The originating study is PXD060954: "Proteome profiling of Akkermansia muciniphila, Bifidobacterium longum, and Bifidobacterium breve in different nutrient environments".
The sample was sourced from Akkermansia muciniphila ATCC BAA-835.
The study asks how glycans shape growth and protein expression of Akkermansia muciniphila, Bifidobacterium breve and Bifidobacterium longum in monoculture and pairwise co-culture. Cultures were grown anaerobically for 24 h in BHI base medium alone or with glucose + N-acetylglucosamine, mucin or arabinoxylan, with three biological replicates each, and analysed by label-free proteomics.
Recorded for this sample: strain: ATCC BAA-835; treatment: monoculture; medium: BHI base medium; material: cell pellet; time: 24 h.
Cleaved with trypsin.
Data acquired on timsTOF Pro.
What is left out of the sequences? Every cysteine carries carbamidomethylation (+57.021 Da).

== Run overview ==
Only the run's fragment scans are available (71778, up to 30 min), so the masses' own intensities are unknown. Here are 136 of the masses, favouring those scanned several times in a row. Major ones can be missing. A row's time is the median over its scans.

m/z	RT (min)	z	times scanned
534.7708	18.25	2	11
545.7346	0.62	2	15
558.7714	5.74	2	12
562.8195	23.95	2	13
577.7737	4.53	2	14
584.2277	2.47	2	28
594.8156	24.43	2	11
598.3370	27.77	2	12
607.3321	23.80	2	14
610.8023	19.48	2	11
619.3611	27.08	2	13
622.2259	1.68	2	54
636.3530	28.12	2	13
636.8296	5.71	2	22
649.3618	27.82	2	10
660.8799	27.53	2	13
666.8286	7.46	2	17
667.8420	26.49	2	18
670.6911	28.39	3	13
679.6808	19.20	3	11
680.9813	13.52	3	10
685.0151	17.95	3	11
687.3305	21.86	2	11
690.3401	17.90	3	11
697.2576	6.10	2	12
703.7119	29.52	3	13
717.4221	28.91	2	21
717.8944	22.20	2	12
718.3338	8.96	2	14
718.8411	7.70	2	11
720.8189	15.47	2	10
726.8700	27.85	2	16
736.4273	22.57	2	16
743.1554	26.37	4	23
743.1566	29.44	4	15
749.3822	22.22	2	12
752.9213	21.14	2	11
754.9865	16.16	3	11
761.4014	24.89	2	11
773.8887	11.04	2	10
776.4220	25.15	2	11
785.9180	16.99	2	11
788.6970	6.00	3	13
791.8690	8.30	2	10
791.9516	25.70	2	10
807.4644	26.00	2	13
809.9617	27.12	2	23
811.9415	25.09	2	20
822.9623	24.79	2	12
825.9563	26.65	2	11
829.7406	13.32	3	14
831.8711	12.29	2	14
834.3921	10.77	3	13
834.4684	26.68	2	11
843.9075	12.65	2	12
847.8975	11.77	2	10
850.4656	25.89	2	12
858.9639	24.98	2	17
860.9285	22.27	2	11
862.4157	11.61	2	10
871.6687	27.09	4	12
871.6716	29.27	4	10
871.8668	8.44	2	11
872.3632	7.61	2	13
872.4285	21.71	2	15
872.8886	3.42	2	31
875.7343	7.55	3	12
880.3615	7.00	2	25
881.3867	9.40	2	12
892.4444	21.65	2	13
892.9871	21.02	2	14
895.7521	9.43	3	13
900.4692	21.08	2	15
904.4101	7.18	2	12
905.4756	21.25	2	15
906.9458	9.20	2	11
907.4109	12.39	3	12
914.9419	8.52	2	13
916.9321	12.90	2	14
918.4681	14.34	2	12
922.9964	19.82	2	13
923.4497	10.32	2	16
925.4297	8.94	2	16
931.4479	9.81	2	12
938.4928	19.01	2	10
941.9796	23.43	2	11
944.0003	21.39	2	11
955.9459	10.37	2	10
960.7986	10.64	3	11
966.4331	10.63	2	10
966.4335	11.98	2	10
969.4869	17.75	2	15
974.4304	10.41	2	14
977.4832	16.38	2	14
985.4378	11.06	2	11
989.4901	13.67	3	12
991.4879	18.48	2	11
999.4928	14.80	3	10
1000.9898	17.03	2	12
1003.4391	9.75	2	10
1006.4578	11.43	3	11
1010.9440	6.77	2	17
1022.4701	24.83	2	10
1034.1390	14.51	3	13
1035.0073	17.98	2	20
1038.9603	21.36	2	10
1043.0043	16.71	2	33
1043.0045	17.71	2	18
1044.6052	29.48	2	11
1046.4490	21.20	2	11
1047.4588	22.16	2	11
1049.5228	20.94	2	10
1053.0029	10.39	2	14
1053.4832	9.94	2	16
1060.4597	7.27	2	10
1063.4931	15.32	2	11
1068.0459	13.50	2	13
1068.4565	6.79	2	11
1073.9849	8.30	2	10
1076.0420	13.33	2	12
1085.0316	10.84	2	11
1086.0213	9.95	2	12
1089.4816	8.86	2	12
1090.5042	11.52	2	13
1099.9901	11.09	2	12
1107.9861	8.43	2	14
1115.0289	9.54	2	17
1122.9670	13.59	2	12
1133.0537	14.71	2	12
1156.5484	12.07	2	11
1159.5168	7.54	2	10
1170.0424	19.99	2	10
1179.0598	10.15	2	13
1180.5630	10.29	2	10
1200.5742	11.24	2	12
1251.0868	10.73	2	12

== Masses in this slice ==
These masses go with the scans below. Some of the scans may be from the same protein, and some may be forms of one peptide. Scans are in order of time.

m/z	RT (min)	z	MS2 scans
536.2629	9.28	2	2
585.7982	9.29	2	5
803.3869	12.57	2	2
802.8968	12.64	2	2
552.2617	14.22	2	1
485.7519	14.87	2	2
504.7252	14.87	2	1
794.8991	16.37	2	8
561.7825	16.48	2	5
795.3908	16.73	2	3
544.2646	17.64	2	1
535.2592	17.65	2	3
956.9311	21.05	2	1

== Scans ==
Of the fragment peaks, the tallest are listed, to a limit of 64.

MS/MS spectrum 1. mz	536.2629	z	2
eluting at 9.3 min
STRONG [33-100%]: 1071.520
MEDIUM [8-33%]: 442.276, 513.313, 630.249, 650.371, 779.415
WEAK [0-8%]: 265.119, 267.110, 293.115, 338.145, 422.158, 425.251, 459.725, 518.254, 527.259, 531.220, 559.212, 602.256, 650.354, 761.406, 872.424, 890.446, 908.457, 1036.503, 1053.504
Matched peaks:
265.119 → a2
267.110 → int(EH)
293.115 → b2
338.145 → int(EHA)
422.158 → b3
425.251 → y4-NH3
442.276 → y4
513.313 → y5
527.259 → precursor-H2O 2+
531.220 → a4
559.212 → b4
602.256 → a5
630.249 → b5
650.371 → y6
761.406 → y7-H2O
779.415 → y7
890.446 → y8-H2O
908.457 → y8
1071.520 → precursor
Likeliest peptide: YEEHAPLGR
Confidence: 99%
Source protein: Enoyl-[acyl-carrier-protein] reductase [NADH] (Amuc_1642, B2UM18)

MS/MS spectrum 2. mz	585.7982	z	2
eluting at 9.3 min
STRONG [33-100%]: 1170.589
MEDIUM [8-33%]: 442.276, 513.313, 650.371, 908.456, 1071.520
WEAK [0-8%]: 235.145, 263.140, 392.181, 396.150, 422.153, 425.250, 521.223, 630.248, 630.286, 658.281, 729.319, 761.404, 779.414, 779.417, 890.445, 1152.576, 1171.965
Relative to scan 1, this peptide measures about 99.07 Da heavier. The peaks in common include scan 1's y4, y5, y6, y7 and y8. Shifted by that mass: that scan's b2 to 392.181 (b3 here), b3 to 521.223 (b4 here), b4 to 658.281 (b5 here), b5 to 729.319 (b6 here).
Matched peaks:
235.145 → a2
263.140 → b2
392.181 → b3
396.150 → int(EEH)
422.153 → int(YEE)
425.250 → y4-NH3
442.276 → y4
513.313 → y5
521.223 → b4
630.286 → a5
650.371 → y6
658.281 → b5
729.319 → b6
761.404 → y7-H2O
779.417 → y7
890.445 → y8-H2O
908.456 → y8
1071.520 → y9
1170.589 → precursor
Likeliest peptide: VYEEHAPLGR
Confidence: 99%
Source protein: Enoyl-[acyl-carrier-protein] reductase [NADH] (Amuc_1642, B2UM18)

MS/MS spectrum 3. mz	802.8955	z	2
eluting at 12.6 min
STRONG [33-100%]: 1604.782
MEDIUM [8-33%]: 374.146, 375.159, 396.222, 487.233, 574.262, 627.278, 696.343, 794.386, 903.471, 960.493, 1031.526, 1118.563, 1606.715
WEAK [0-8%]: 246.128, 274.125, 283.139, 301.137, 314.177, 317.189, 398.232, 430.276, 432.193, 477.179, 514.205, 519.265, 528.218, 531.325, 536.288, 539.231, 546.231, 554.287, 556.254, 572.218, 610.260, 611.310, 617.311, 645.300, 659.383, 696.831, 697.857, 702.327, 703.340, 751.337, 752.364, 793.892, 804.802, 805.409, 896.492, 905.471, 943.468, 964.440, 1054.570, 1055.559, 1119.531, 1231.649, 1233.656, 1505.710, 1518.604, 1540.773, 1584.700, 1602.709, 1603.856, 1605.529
Matched peaks:
317.189 → y3
374.146 → b3
430.276 → y4
432.193 → int(CISA)
487.233 → b4
531.325 → y5
556.254 → b5-H2O
574.262 → b5
617.311 → a6
645.300 → b6
659.383 → y6
696.343 → y13 2+
702.327 → b7
793.892 → precursor-H2O 2+
794.386 → precursor-NH3 2+
896.492 → y9-CH4SO
903.471 → y8
943.468 → y9-NH3
960.493 → y9
1031.526 → y10
1054.570 → y11-CH4SO
1118.563 → y11
1231.649 → y12
1505.710 → y14
1604.782 → precursor
Likeliest peptide: VNCISAGPM[Oxidation]QTLAAR
Confidence: 99%
Source protein: Enoyl-[acyl-carrier-protein] reductase [NADH] (Amuc_1642, B2UM18)

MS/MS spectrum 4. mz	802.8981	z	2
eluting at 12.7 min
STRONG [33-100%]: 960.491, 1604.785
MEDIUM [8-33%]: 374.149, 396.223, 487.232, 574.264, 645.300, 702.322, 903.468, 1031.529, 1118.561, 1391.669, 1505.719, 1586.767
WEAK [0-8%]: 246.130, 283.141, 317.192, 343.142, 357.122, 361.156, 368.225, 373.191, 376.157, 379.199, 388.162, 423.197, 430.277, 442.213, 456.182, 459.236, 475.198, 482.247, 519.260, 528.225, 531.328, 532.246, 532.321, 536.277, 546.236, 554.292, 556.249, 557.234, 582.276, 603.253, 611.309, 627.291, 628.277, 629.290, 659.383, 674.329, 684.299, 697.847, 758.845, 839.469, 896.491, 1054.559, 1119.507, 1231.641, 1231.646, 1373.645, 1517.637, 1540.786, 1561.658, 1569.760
The same precursor as scan 3 and at about the same time. Shared peaks include that scan's y5, y6, y8, y9, y10, y11, y12 and y14.
Matched peaks:
317.192 → y3
343.142 → int(CIS-H2O)
357.122 → b3-NH3
361.156 → int(CIS)
374.149 → b3
388.162 → int(NCI)
430.277 → y4
459.236 → a4
475.198 → int(NCIS)
487.232 → b4
531.328 → y5
556.249 → b5-H2O
557.234 → b5-NH3
574.264 → b5
627.291 → b6-H2O
628.277 → b6-NH3
645.300 → b6
659.383 → y6
674.329 → a7
702.322 → b7
839.469 → y8-CH4SO
896.491 → y9-CH4SO
903.468 → y8
960.491 → y9
1031.529 → y10
1054.559 → y11-CH4SO
1118.561 → y11
1231.646 → y12
1391.669 → y13
1505.719 → y14
1604.785 → precursor
Likeliest peptide: VNCISAGPM[Oxidation]QTLAAR
Confidence: 99%
Source protein: Enoyl-[acyl-carrier-protein] reductase [NADH] (Amuc_1642, B2UM18)

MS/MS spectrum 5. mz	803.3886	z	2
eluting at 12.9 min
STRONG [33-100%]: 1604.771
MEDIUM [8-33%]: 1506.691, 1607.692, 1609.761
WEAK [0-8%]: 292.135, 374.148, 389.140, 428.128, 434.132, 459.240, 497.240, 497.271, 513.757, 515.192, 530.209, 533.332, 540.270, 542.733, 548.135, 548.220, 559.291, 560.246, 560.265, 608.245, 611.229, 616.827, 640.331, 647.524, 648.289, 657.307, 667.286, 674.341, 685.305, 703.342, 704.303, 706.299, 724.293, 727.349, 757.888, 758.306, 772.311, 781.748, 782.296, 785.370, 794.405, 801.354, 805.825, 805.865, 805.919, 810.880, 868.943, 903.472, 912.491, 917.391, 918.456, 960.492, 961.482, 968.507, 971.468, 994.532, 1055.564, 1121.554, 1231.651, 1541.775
Matched peaks:
685.305 → b7-H2O
903.472 → y8
960.492 → y9
1231.651 → y12
1506.691 → y14
Likeliest peptide: VN[Deamidated]CISAGPM[Oxidation]QTLAAR
Confidence: 40%
Source protein: Enoyl-[acyl-carrier-protein] reductase [NADH] (Amuc_1642, B2UM18), if the peptide is right

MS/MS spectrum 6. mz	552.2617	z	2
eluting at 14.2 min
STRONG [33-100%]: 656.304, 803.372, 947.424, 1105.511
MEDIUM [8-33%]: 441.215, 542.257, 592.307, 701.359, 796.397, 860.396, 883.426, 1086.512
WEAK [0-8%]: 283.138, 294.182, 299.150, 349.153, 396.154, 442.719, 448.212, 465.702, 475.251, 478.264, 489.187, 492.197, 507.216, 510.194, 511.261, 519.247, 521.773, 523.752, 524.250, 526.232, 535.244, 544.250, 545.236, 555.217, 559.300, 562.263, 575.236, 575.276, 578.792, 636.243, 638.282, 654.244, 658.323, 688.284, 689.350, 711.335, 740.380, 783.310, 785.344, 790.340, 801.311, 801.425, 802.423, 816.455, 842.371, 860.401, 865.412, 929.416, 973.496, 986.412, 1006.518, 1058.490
Matched peaks:
283.138 → b4-H2O
294.182 → y2
396.154 → int(TM[Oxidation]F)
441.215 → y3
448.212 → b5
465.702 → y8-NH3 2+
478.264 → y4-CH4SO
523.752 → y9 2+
524.250 → y4-H2O
542.257 → y4
544.250 → b6-H2O
545.236 → b6-NH3
562.263 → b6
592.307 → y5-CH4SO
656.304 → y5
796.397 → y7-CH4SO
803.372 → y6
842.371 → y7-H2O
860.396 → y7
883.426 → y8-CH4SO
929.416 → y8-H2O
947.424 → y8
Likeliest peptide: GVSGFNTM[Oxidation]FK
Confidence: 99%
Source protein: Enoyl-[acyl-carrier-protein] reductase [NADH] (Amuc_1642, B2UM18)

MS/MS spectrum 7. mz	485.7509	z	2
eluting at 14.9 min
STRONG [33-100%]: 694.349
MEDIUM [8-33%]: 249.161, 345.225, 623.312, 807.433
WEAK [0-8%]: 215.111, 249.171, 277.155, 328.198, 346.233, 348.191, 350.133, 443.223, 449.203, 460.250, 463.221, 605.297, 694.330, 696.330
Matched peaks:
215.111 → y2-NH3
249.161 → a2
277.155 → b2
328.198 → y3-NH3
345.225 → y3
348.191 → b3
350.133 → int(AYD)
443.223 → y4-NH3
449.203 → int(YDLG)
460.250 → y4
463.221 → int(LAYD)
605.297 → y5-H2O
623.312 → y5
694.349 → y6
807.433 → y7
Likeliest peptide: YLAYDLGR
Confidence: 99%
Source protein: Enoyl-[acyl-carrier-protein] reductase [NADH] (Amuc_1642, B2UM18)

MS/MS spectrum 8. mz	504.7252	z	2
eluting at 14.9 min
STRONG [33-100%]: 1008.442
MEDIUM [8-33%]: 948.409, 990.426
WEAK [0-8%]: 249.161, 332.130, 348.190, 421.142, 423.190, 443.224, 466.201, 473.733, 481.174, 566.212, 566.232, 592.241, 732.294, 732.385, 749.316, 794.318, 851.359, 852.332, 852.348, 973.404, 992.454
Matched peaks:
249.161 → a2
348.190 → b3
423.190 → y7 2+
481.174 → y4-NH3
732.294 → y6
1008.442 → precursor
Likeliest peptide: YLAYDLGR with a calcium ion in place of two protons (+37.947 Da); the site is not settled
Confidence: 40%
Source protein: Enoyl-[acyl-carrier-protein] reductase [NADH] (Amuc_1642, B2UM18), if the peptide is right

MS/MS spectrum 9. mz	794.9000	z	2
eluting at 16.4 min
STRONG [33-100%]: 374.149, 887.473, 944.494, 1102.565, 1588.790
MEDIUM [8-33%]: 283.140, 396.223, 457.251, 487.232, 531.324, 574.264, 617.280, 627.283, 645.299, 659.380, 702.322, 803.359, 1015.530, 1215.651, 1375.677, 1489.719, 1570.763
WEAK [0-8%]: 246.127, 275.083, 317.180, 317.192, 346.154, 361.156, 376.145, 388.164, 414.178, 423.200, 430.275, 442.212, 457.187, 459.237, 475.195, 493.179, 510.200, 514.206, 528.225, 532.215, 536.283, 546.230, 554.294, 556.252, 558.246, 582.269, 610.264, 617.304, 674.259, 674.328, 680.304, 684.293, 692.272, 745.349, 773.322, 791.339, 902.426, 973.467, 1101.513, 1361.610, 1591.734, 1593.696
Compared with scan 3, this peptide measures about 15.99 Da lighter. Recurring here: scan 3's b4, b5, b6, b7, y3, y4, y5 and y6. Shifted by that mass: scan 3's y8 to 887.473, y9 to 944.494, y10 to 1015.530, y11 to 1102.565, y12 to 1215.651.
Matched peaks:
317.192 → y3
346.154 → a3
374.149 → b3
388.164 → int(NCI)
414.178 → int(GPMQ)
430.275 → y4
459.237 → a4
475.195 → int(NCIS)
487.232 → b4
531.324 → y5
556.252 → b5-H2O
574.264 → b5
617.304 → a6
645.299 → b6
659.380 → y6
674.328 → a7
702.322 → b7
887.473 → y8
944.494 → y9
1015.530 → y10
1102.565 → y11
1215.651 → y12
1375.677 → y13
1489.719 → y14
1588.790 → precursor
Likeliest peptide: VNCISAGPMQTLAAR
Confidence: 99%
Source protein: Enoyl-[acyl-carrier-protein] reductase [NADH] (Amuc_1642, B2UM18)

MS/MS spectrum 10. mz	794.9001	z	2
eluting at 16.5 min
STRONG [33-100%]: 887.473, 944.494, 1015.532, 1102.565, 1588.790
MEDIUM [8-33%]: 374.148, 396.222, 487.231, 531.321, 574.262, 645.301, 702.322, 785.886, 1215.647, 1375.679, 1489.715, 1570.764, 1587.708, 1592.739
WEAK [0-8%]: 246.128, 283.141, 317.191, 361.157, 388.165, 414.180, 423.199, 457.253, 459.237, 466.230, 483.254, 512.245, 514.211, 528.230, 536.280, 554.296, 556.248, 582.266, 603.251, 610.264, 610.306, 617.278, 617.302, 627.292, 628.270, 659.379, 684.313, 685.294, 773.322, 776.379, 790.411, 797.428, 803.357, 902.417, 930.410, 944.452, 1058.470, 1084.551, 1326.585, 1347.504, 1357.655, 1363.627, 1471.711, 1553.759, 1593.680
The same precursor as scan 9 and at about the same time. Shared peaks include scan 9's y6, y8, y9, y10, y11, y12, y13 and y14.
Matched peaks:
317.191 → y3
374.148 → b3
388.165 → int(NCI)
414.180 → int(GPMQ)
459.237 → a4
487.231 → b4
531.321 → y5
556.248 → b5-H2O
574.262 → b5
617.302 → a6
627.292 → b6-H2O
628.270 → b6-NH3
645.301 → b6
659.379 → y6
684.313 → b7-H2O
685.294 → b7-NH3
702.322 → b7
785.886 → precursor-H2O 2+
790.411 → y7
887.473 → y8
902.417 → a9
930.410 → b9
944.494 → y9
1015.532 → y10
1058.470 → b10
1084.551 → y11-H2O
1102.565 → y11
1215.647 → y12
1357.655 → y13-H2O
1375.679 → y13
1471.711 → y14-H2O
1489.715 → y14
1588.790 → precursor
Likeliest peptide: VNCISAGPMQTLAAR
Confidence: 99%
Source protein: Enoyl-[acyl-carrier-protein] reductase [NADH] (Amuc_1642, B2UM18)

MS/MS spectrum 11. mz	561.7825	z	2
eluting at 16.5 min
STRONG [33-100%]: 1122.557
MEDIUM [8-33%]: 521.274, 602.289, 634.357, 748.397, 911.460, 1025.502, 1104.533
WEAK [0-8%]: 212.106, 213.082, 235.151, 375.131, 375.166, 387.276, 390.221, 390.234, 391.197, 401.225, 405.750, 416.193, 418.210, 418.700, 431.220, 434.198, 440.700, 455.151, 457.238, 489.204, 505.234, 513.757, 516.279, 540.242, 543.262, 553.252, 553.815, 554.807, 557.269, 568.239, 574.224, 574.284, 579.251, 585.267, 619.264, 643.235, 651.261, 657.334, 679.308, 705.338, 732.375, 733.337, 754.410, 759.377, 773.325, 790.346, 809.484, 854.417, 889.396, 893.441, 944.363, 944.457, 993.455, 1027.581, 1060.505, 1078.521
Matched peaks:
212.106 → b2
375.166 → b3
390.234 → y4
391.197 → int(YNL)
416.193 → int(NLMG)
489.204 → b4
521.274 → y5
585.267 → b5-NH3
602.289 → b5
634.357 → y6
705.338 → a6
733.337 → b6
748.397 → y7
773.325 → b7-NH3
790.346 → b7
893.441 → y8-H2O
911.460 → y8
1025.502 → y9
1122.557 → precursor
Likeliest peptide: PNYNLMGVSK
Confidence: 99%
Source protein: Enoyl-[acyl-carrier-protein] reductase [NADH] (Amuc_1642, B2UM18)

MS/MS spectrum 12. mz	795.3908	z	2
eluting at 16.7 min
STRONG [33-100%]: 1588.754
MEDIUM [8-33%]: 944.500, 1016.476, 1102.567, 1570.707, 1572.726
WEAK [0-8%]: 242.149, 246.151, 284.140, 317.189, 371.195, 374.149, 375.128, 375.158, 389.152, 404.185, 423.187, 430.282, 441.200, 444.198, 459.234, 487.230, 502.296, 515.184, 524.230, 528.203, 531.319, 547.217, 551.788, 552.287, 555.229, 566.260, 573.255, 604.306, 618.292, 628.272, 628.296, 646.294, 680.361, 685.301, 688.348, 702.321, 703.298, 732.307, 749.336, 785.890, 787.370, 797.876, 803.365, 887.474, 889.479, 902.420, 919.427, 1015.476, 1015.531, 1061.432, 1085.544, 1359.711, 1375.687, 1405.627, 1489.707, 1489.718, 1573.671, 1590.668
Relative to scan 10, this peptide measures about 0.98 Da heavier. Shared peaks include that scan's y3, y5, y8, y9, y10, y11 and y13. Shifted by that mass: that scan's b3 to 375.128, b6 to 646.294, b7 to 703.298.
Matched peaks:
317.189 → y3
375.128 → b3
389.152 → int(N[Deamidated]CI)
430.282 → y4
531.319 → y5
551.788 → y11 2+
552.287 → y11 2+ isotope
618.292 → a6
628.272 → b6-H2O
646.294 → b6
685.301 → b7-H2O
688.348 → y13 2+
703.298 → b7
887.474 → y8
944.500 → y9
1015.531 → y10
1085.544 → y11-NH3
1102.567 → y11
1375.687 → y13
Likeliest peptide: VN[Deamidated]CISAGPMQTLAAR
Confidence: 80%
Not ruled out: VNCISAGPMQTLAAR selected as M+1 (10%)
Either deamidation, or the instrument picked a heavier isotope.
Source protein: Enoyl-[acyl-carrier-protein] reductase [NADH] (Amuc_1642, B2UM18)

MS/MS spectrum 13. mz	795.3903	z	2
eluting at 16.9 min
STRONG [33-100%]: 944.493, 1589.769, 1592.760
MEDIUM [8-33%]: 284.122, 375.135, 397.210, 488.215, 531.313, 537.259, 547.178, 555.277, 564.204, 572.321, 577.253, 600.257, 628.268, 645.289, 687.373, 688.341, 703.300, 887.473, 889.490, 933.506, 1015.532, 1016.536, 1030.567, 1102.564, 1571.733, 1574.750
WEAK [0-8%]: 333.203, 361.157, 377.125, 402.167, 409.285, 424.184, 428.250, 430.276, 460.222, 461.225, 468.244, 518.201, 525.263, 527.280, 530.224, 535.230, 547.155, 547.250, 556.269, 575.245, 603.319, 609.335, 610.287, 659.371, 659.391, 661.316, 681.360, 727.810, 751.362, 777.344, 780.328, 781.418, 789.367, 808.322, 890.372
Relative to scan 10, the neutral mass is about 0.98 Da heavier. Shared peaks include scan 10's y8, y9, y10 and y11. Shifted by that mass: that scan's b3 to 375.135, b4 to 488.215, b5 to 575.245, b7 to 703.300.
Matched peaks:
375.135 → b3
430.276 → y4
460.222 → a4
488.215 → b4
547.250 → a5
575.245 → b5
628.268 → b6-H2O
688.341 → y13 2+
703.300 → b7
887.473 → y8
944.493 → y9
1015.532 → y10
1102.564 → y11
1589.769 → precursor
Likeliest peptide: VN[Deamidated]CISAGPMQTLAAR
Confidence: 98%
Source protein: Enoyl-[acyl-carrier-protein] reductase [NADH] (Amuc_1642, B2UM18)

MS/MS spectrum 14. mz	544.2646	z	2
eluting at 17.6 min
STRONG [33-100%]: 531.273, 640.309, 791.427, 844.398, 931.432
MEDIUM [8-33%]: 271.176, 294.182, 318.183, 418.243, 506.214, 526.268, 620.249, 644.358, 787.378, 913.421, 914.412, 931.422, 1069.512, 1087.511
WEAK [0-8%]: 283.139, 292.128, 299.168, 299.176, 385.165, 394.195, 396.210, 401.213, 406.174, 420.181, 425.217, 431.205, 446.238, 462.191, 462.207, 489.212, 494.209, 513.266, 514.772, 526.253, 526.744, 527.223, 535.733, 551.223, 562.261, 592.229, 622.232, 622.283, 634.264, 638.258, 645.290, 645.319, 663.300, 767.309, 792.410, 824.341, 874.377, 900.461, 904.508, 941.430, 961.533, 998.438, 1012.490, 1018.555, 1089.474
Relative to scan 6, this peptide measures about 15.99 Da lighter. The peaks in common include scan 6's b6 and y2. Shifted by that mass: that scan's y3 to 425.217, y4 to 526.268, y5 to 640.309, y6 to 787.378, y7 to 844.398.
Matched peaks:
283.139 → b4-H2O
292.128 → int(SGF)
294.182 → y2
394.195 → y6 2+
406.174 → int(SGFN)
425.217 → y3
494.209 → int(FNTM)
526.268 → y4
562.261 → b6
640.309 → y5
645.290 → b7-H2O
663.300 → b7
787.378 → y6
844.398 → y7
913.421 → y8-H2O
914.412 → y8-NH3
931.432 → y8
941.430 → b9
1012.490 → y9-H2O
Likeliest peptide: GVSGFNTMFK
Confidence: 99%
Source protein: Enoyl-[acyl-carrier-protein] reductase [NADH] (Amuc_1642, B2UM18)

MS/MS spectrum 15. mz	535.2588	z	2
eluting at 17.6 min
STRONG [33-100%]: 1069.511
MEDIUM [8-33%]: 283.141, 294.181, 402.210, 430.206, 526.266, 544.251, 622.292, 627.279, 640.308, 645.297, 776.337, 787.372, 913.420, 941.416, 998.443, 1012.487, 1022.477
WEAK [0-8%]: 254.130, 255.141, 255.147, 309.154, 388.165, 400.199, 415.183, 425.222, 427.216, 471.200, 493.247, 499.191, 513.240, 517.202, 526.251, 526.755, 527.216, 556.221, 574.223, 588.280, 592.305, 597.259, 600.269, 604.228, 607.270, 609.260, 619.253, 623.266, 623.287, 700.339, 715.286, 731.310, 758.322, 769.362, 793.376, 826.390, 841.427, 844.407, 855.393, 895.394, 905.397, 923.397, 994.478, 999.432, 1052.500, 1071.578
Relative to scan 14, this peptide measures about 18.01 Da lighter. The peaks in common include that scan's y2, y3, y4, y5, y6 and y7. Moved by the same mass: scan 14's b6 to 544.251, b7 to 645.297, b9 to 923.397, y8 to 913.420.
Matched peaks:
283.141 → b4
294.181 → y2
402.210 → a5
425.222 → y3
430.206 → b5
526.251 → precursor-H2O 2+
526.266 → y4
526.755 → precursor-NH3 2+
527.216 → b6-NH3
544.251 → b6
622.292 → y5-H2O
623.287 → y5-NH3
627.279 → b7-H2O
640.308 → y5
645.297 → b7
758.322 → b8-H2O
769.362 → y6-H2O
776.337 → b8
787.372 → y6
826.390 → y7-H2O
844.407 → y7
905.397 → b9-H2O
913.420 → y8
923.397 → b9
994.478 → y9-H2O
1012.487 → y9
1069.511 → precursor
Likeliest peptide: GVS[Dehydrated]GFNTMFK
Confidence: 85%
Source protein: Enoyl-[acyl-carrier-protein] reductase [NADH] (Amuc_1642, B2UM18)

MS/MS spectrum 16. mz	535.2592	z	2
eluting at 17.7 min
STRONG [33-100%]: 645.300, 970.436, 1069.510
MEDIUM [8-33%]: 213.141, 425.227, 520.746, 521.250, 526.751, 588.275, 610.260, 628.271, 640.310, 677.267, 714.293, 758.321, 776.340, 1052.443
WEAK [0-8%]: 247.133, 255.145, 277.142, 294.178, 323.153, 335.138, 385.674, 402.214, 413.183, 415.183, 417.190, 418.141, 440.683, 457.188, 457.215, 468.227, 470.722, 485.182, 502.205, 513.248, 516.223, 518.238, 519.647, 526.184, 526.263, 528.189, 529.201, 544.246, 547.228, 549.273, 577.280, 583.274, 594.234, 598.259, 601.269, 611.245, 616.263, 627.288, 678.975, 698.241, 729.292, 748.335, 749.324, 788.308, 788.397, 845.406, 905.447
The same precursor as scan 15 and at about the same time. Recurring here: scan 15's b6, b7, b8, y2, y3, y4 and y5.
Matched peaks:
294.178 → y2
385.674 → y6-NH3 2+
425.227 → y3
457.215 → y8 2+
526.263 → y4
526.751 → precursor-NH3 2+
544.246 → b6
627.288 → b7-H2O
628.271 → b7-NH3
640.310 → y5
645.300 → b7
758.321 → b8-H2O
776.340 → b8
1069.510 → precursor
Likeliest peptide: GVS[Dehydrated]GFNTMFK
Confidence: 85%
Source protein: Enoyl-[acyl-carrier-protein] reductase [NADH] (Amuc_1642, B2UM18)

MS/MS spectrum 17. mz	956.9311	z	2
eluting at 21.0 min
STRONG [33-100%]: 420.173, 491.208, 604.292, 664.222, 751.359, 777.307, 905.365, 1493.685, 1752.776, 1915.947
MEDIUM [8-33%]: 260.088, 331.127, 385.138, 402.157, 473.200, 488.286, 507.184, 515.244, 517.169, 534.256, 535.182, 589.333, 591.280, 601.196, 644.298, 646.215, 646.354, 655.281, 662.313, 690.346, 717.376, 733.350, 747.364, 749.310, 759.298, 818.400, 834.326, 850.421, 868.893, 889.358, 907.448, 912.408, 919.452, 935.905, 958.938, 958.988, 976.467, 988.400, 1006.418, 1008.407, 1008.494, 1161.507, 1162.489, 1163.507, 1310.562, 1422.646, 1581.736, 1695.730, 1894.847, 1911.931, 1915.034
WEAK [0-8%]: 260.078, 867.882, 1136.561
Matched peaks:
260.088 → int(SDG)
402.157 → y5-H2O
420.173 → y5
473.200 → y6-H2O
491.208 → y6
507.184 → a5
517.169 → b5-H2O
535.182 → b5
604.292 → y7
646.215 → b6-H2O
664.222 → b6
733.350 → y8-H2O
749.310 → a7
751.359 → y8
759.298 → b7-H2O
777.307 → b7
834.326 → b8
850.421 → y9
905.365 → b9
907.448 → y10
988.400 → b10-H2O
1006.418 → b10
1008.494 → y11
1136.561 → y13
1162.489 → b12
1422.646 → b14
1493.685 → b15
1695.730 → b17
1752.776 → b18
Likeliest peptide: SCTGEELGATGVFLASDGAA
Confidence: 99%
Source protein: Enoyl-[acyl-carrier-protein] reductase [NADH] (Amuc_1642, B2UM18)

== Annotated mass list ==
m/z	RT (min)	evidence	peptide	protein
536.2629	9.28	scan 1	YEEHAPLGR	Enoyl-[acyl-carrier-protein] reductase [NADH] (B2UM18)
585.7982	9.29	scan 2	VYEEHAPLGR	Enoyl-[acyl-carrier-protein] reductase [NADH] (B2UM18)
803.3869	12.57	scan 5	VN[Deamidated]CISAGPM[Oxidation]QTLAAR (only a guess)	Enoyl-[acyl-carrier-protein] reductase [NADH] (B2UM18), if the peptide is right
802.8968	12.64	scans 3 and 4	VNCISAGPM[Oxidation]QTLAAR	Enoyl-[acyl-carrier-protein] reductase [NADH] (B2UM18)
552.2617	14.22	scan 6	GVSGFNTM[Oxidation]FK	Enoyl-[acyl-carrier-protein] reductase [NADH] (B2UM18)
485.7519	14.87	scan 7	YLAYDLGR	Enoyl-[acyl-carrier-protein] reductase [NADH] (B2UM18)
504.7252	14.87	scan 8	YLAYDLGR and a calcium ion in place of two protons (+37.947 Da), position not fixed by the fragments (only a guess)	Enoyl-[acyl-carrier-protein] reductase [NADH] (B2UM18), if the peptide is right
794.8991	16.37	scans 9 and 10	VNCISAGPMQTLAAR	Enoyl-[acyl-carrier-protein] reductase [NADH] (B2UM18)
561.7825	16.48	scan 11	PNYNLMGVSK	Enoyl-[acyl-carrier-protein] reductase [NADH] (B2UM18)
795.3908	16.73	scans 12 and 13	VN[Deamidated]CISAGPMQTLAAR	Enoyl-[acyl-carrier-protein] reductase [NADH] (B2UM18)
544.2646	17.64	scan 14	GVSGFNTMFK	Enoyl-[acyl-carrier-protein] reductase [NADH] (B2UM18)
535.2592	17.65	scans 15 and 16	GVS[Dehydrated]GFNTMFK	Enoyl-[acyl-carrier-protein] reductase [NADH] (B2UM18)
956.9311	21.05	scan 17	SCTGEELGATGVFLASDGAA	Enoyl-[acyl-carrier-protein] reductase [NADH] (B2UM18)

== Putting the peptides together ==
- Scans 1, 2, 3, 4, 6, 7, 9, 10, 11, 12, 13, 14, 15, 16 and 17: 7 peptides of Enoyl-[acyl-carrier-protein] reductase [NADH] (Amuc_1642, B2UM18). These scans cover residues 157-166, 175-182 and 188-242 of its 260 residues. Scans 5 and 8 may belong here too.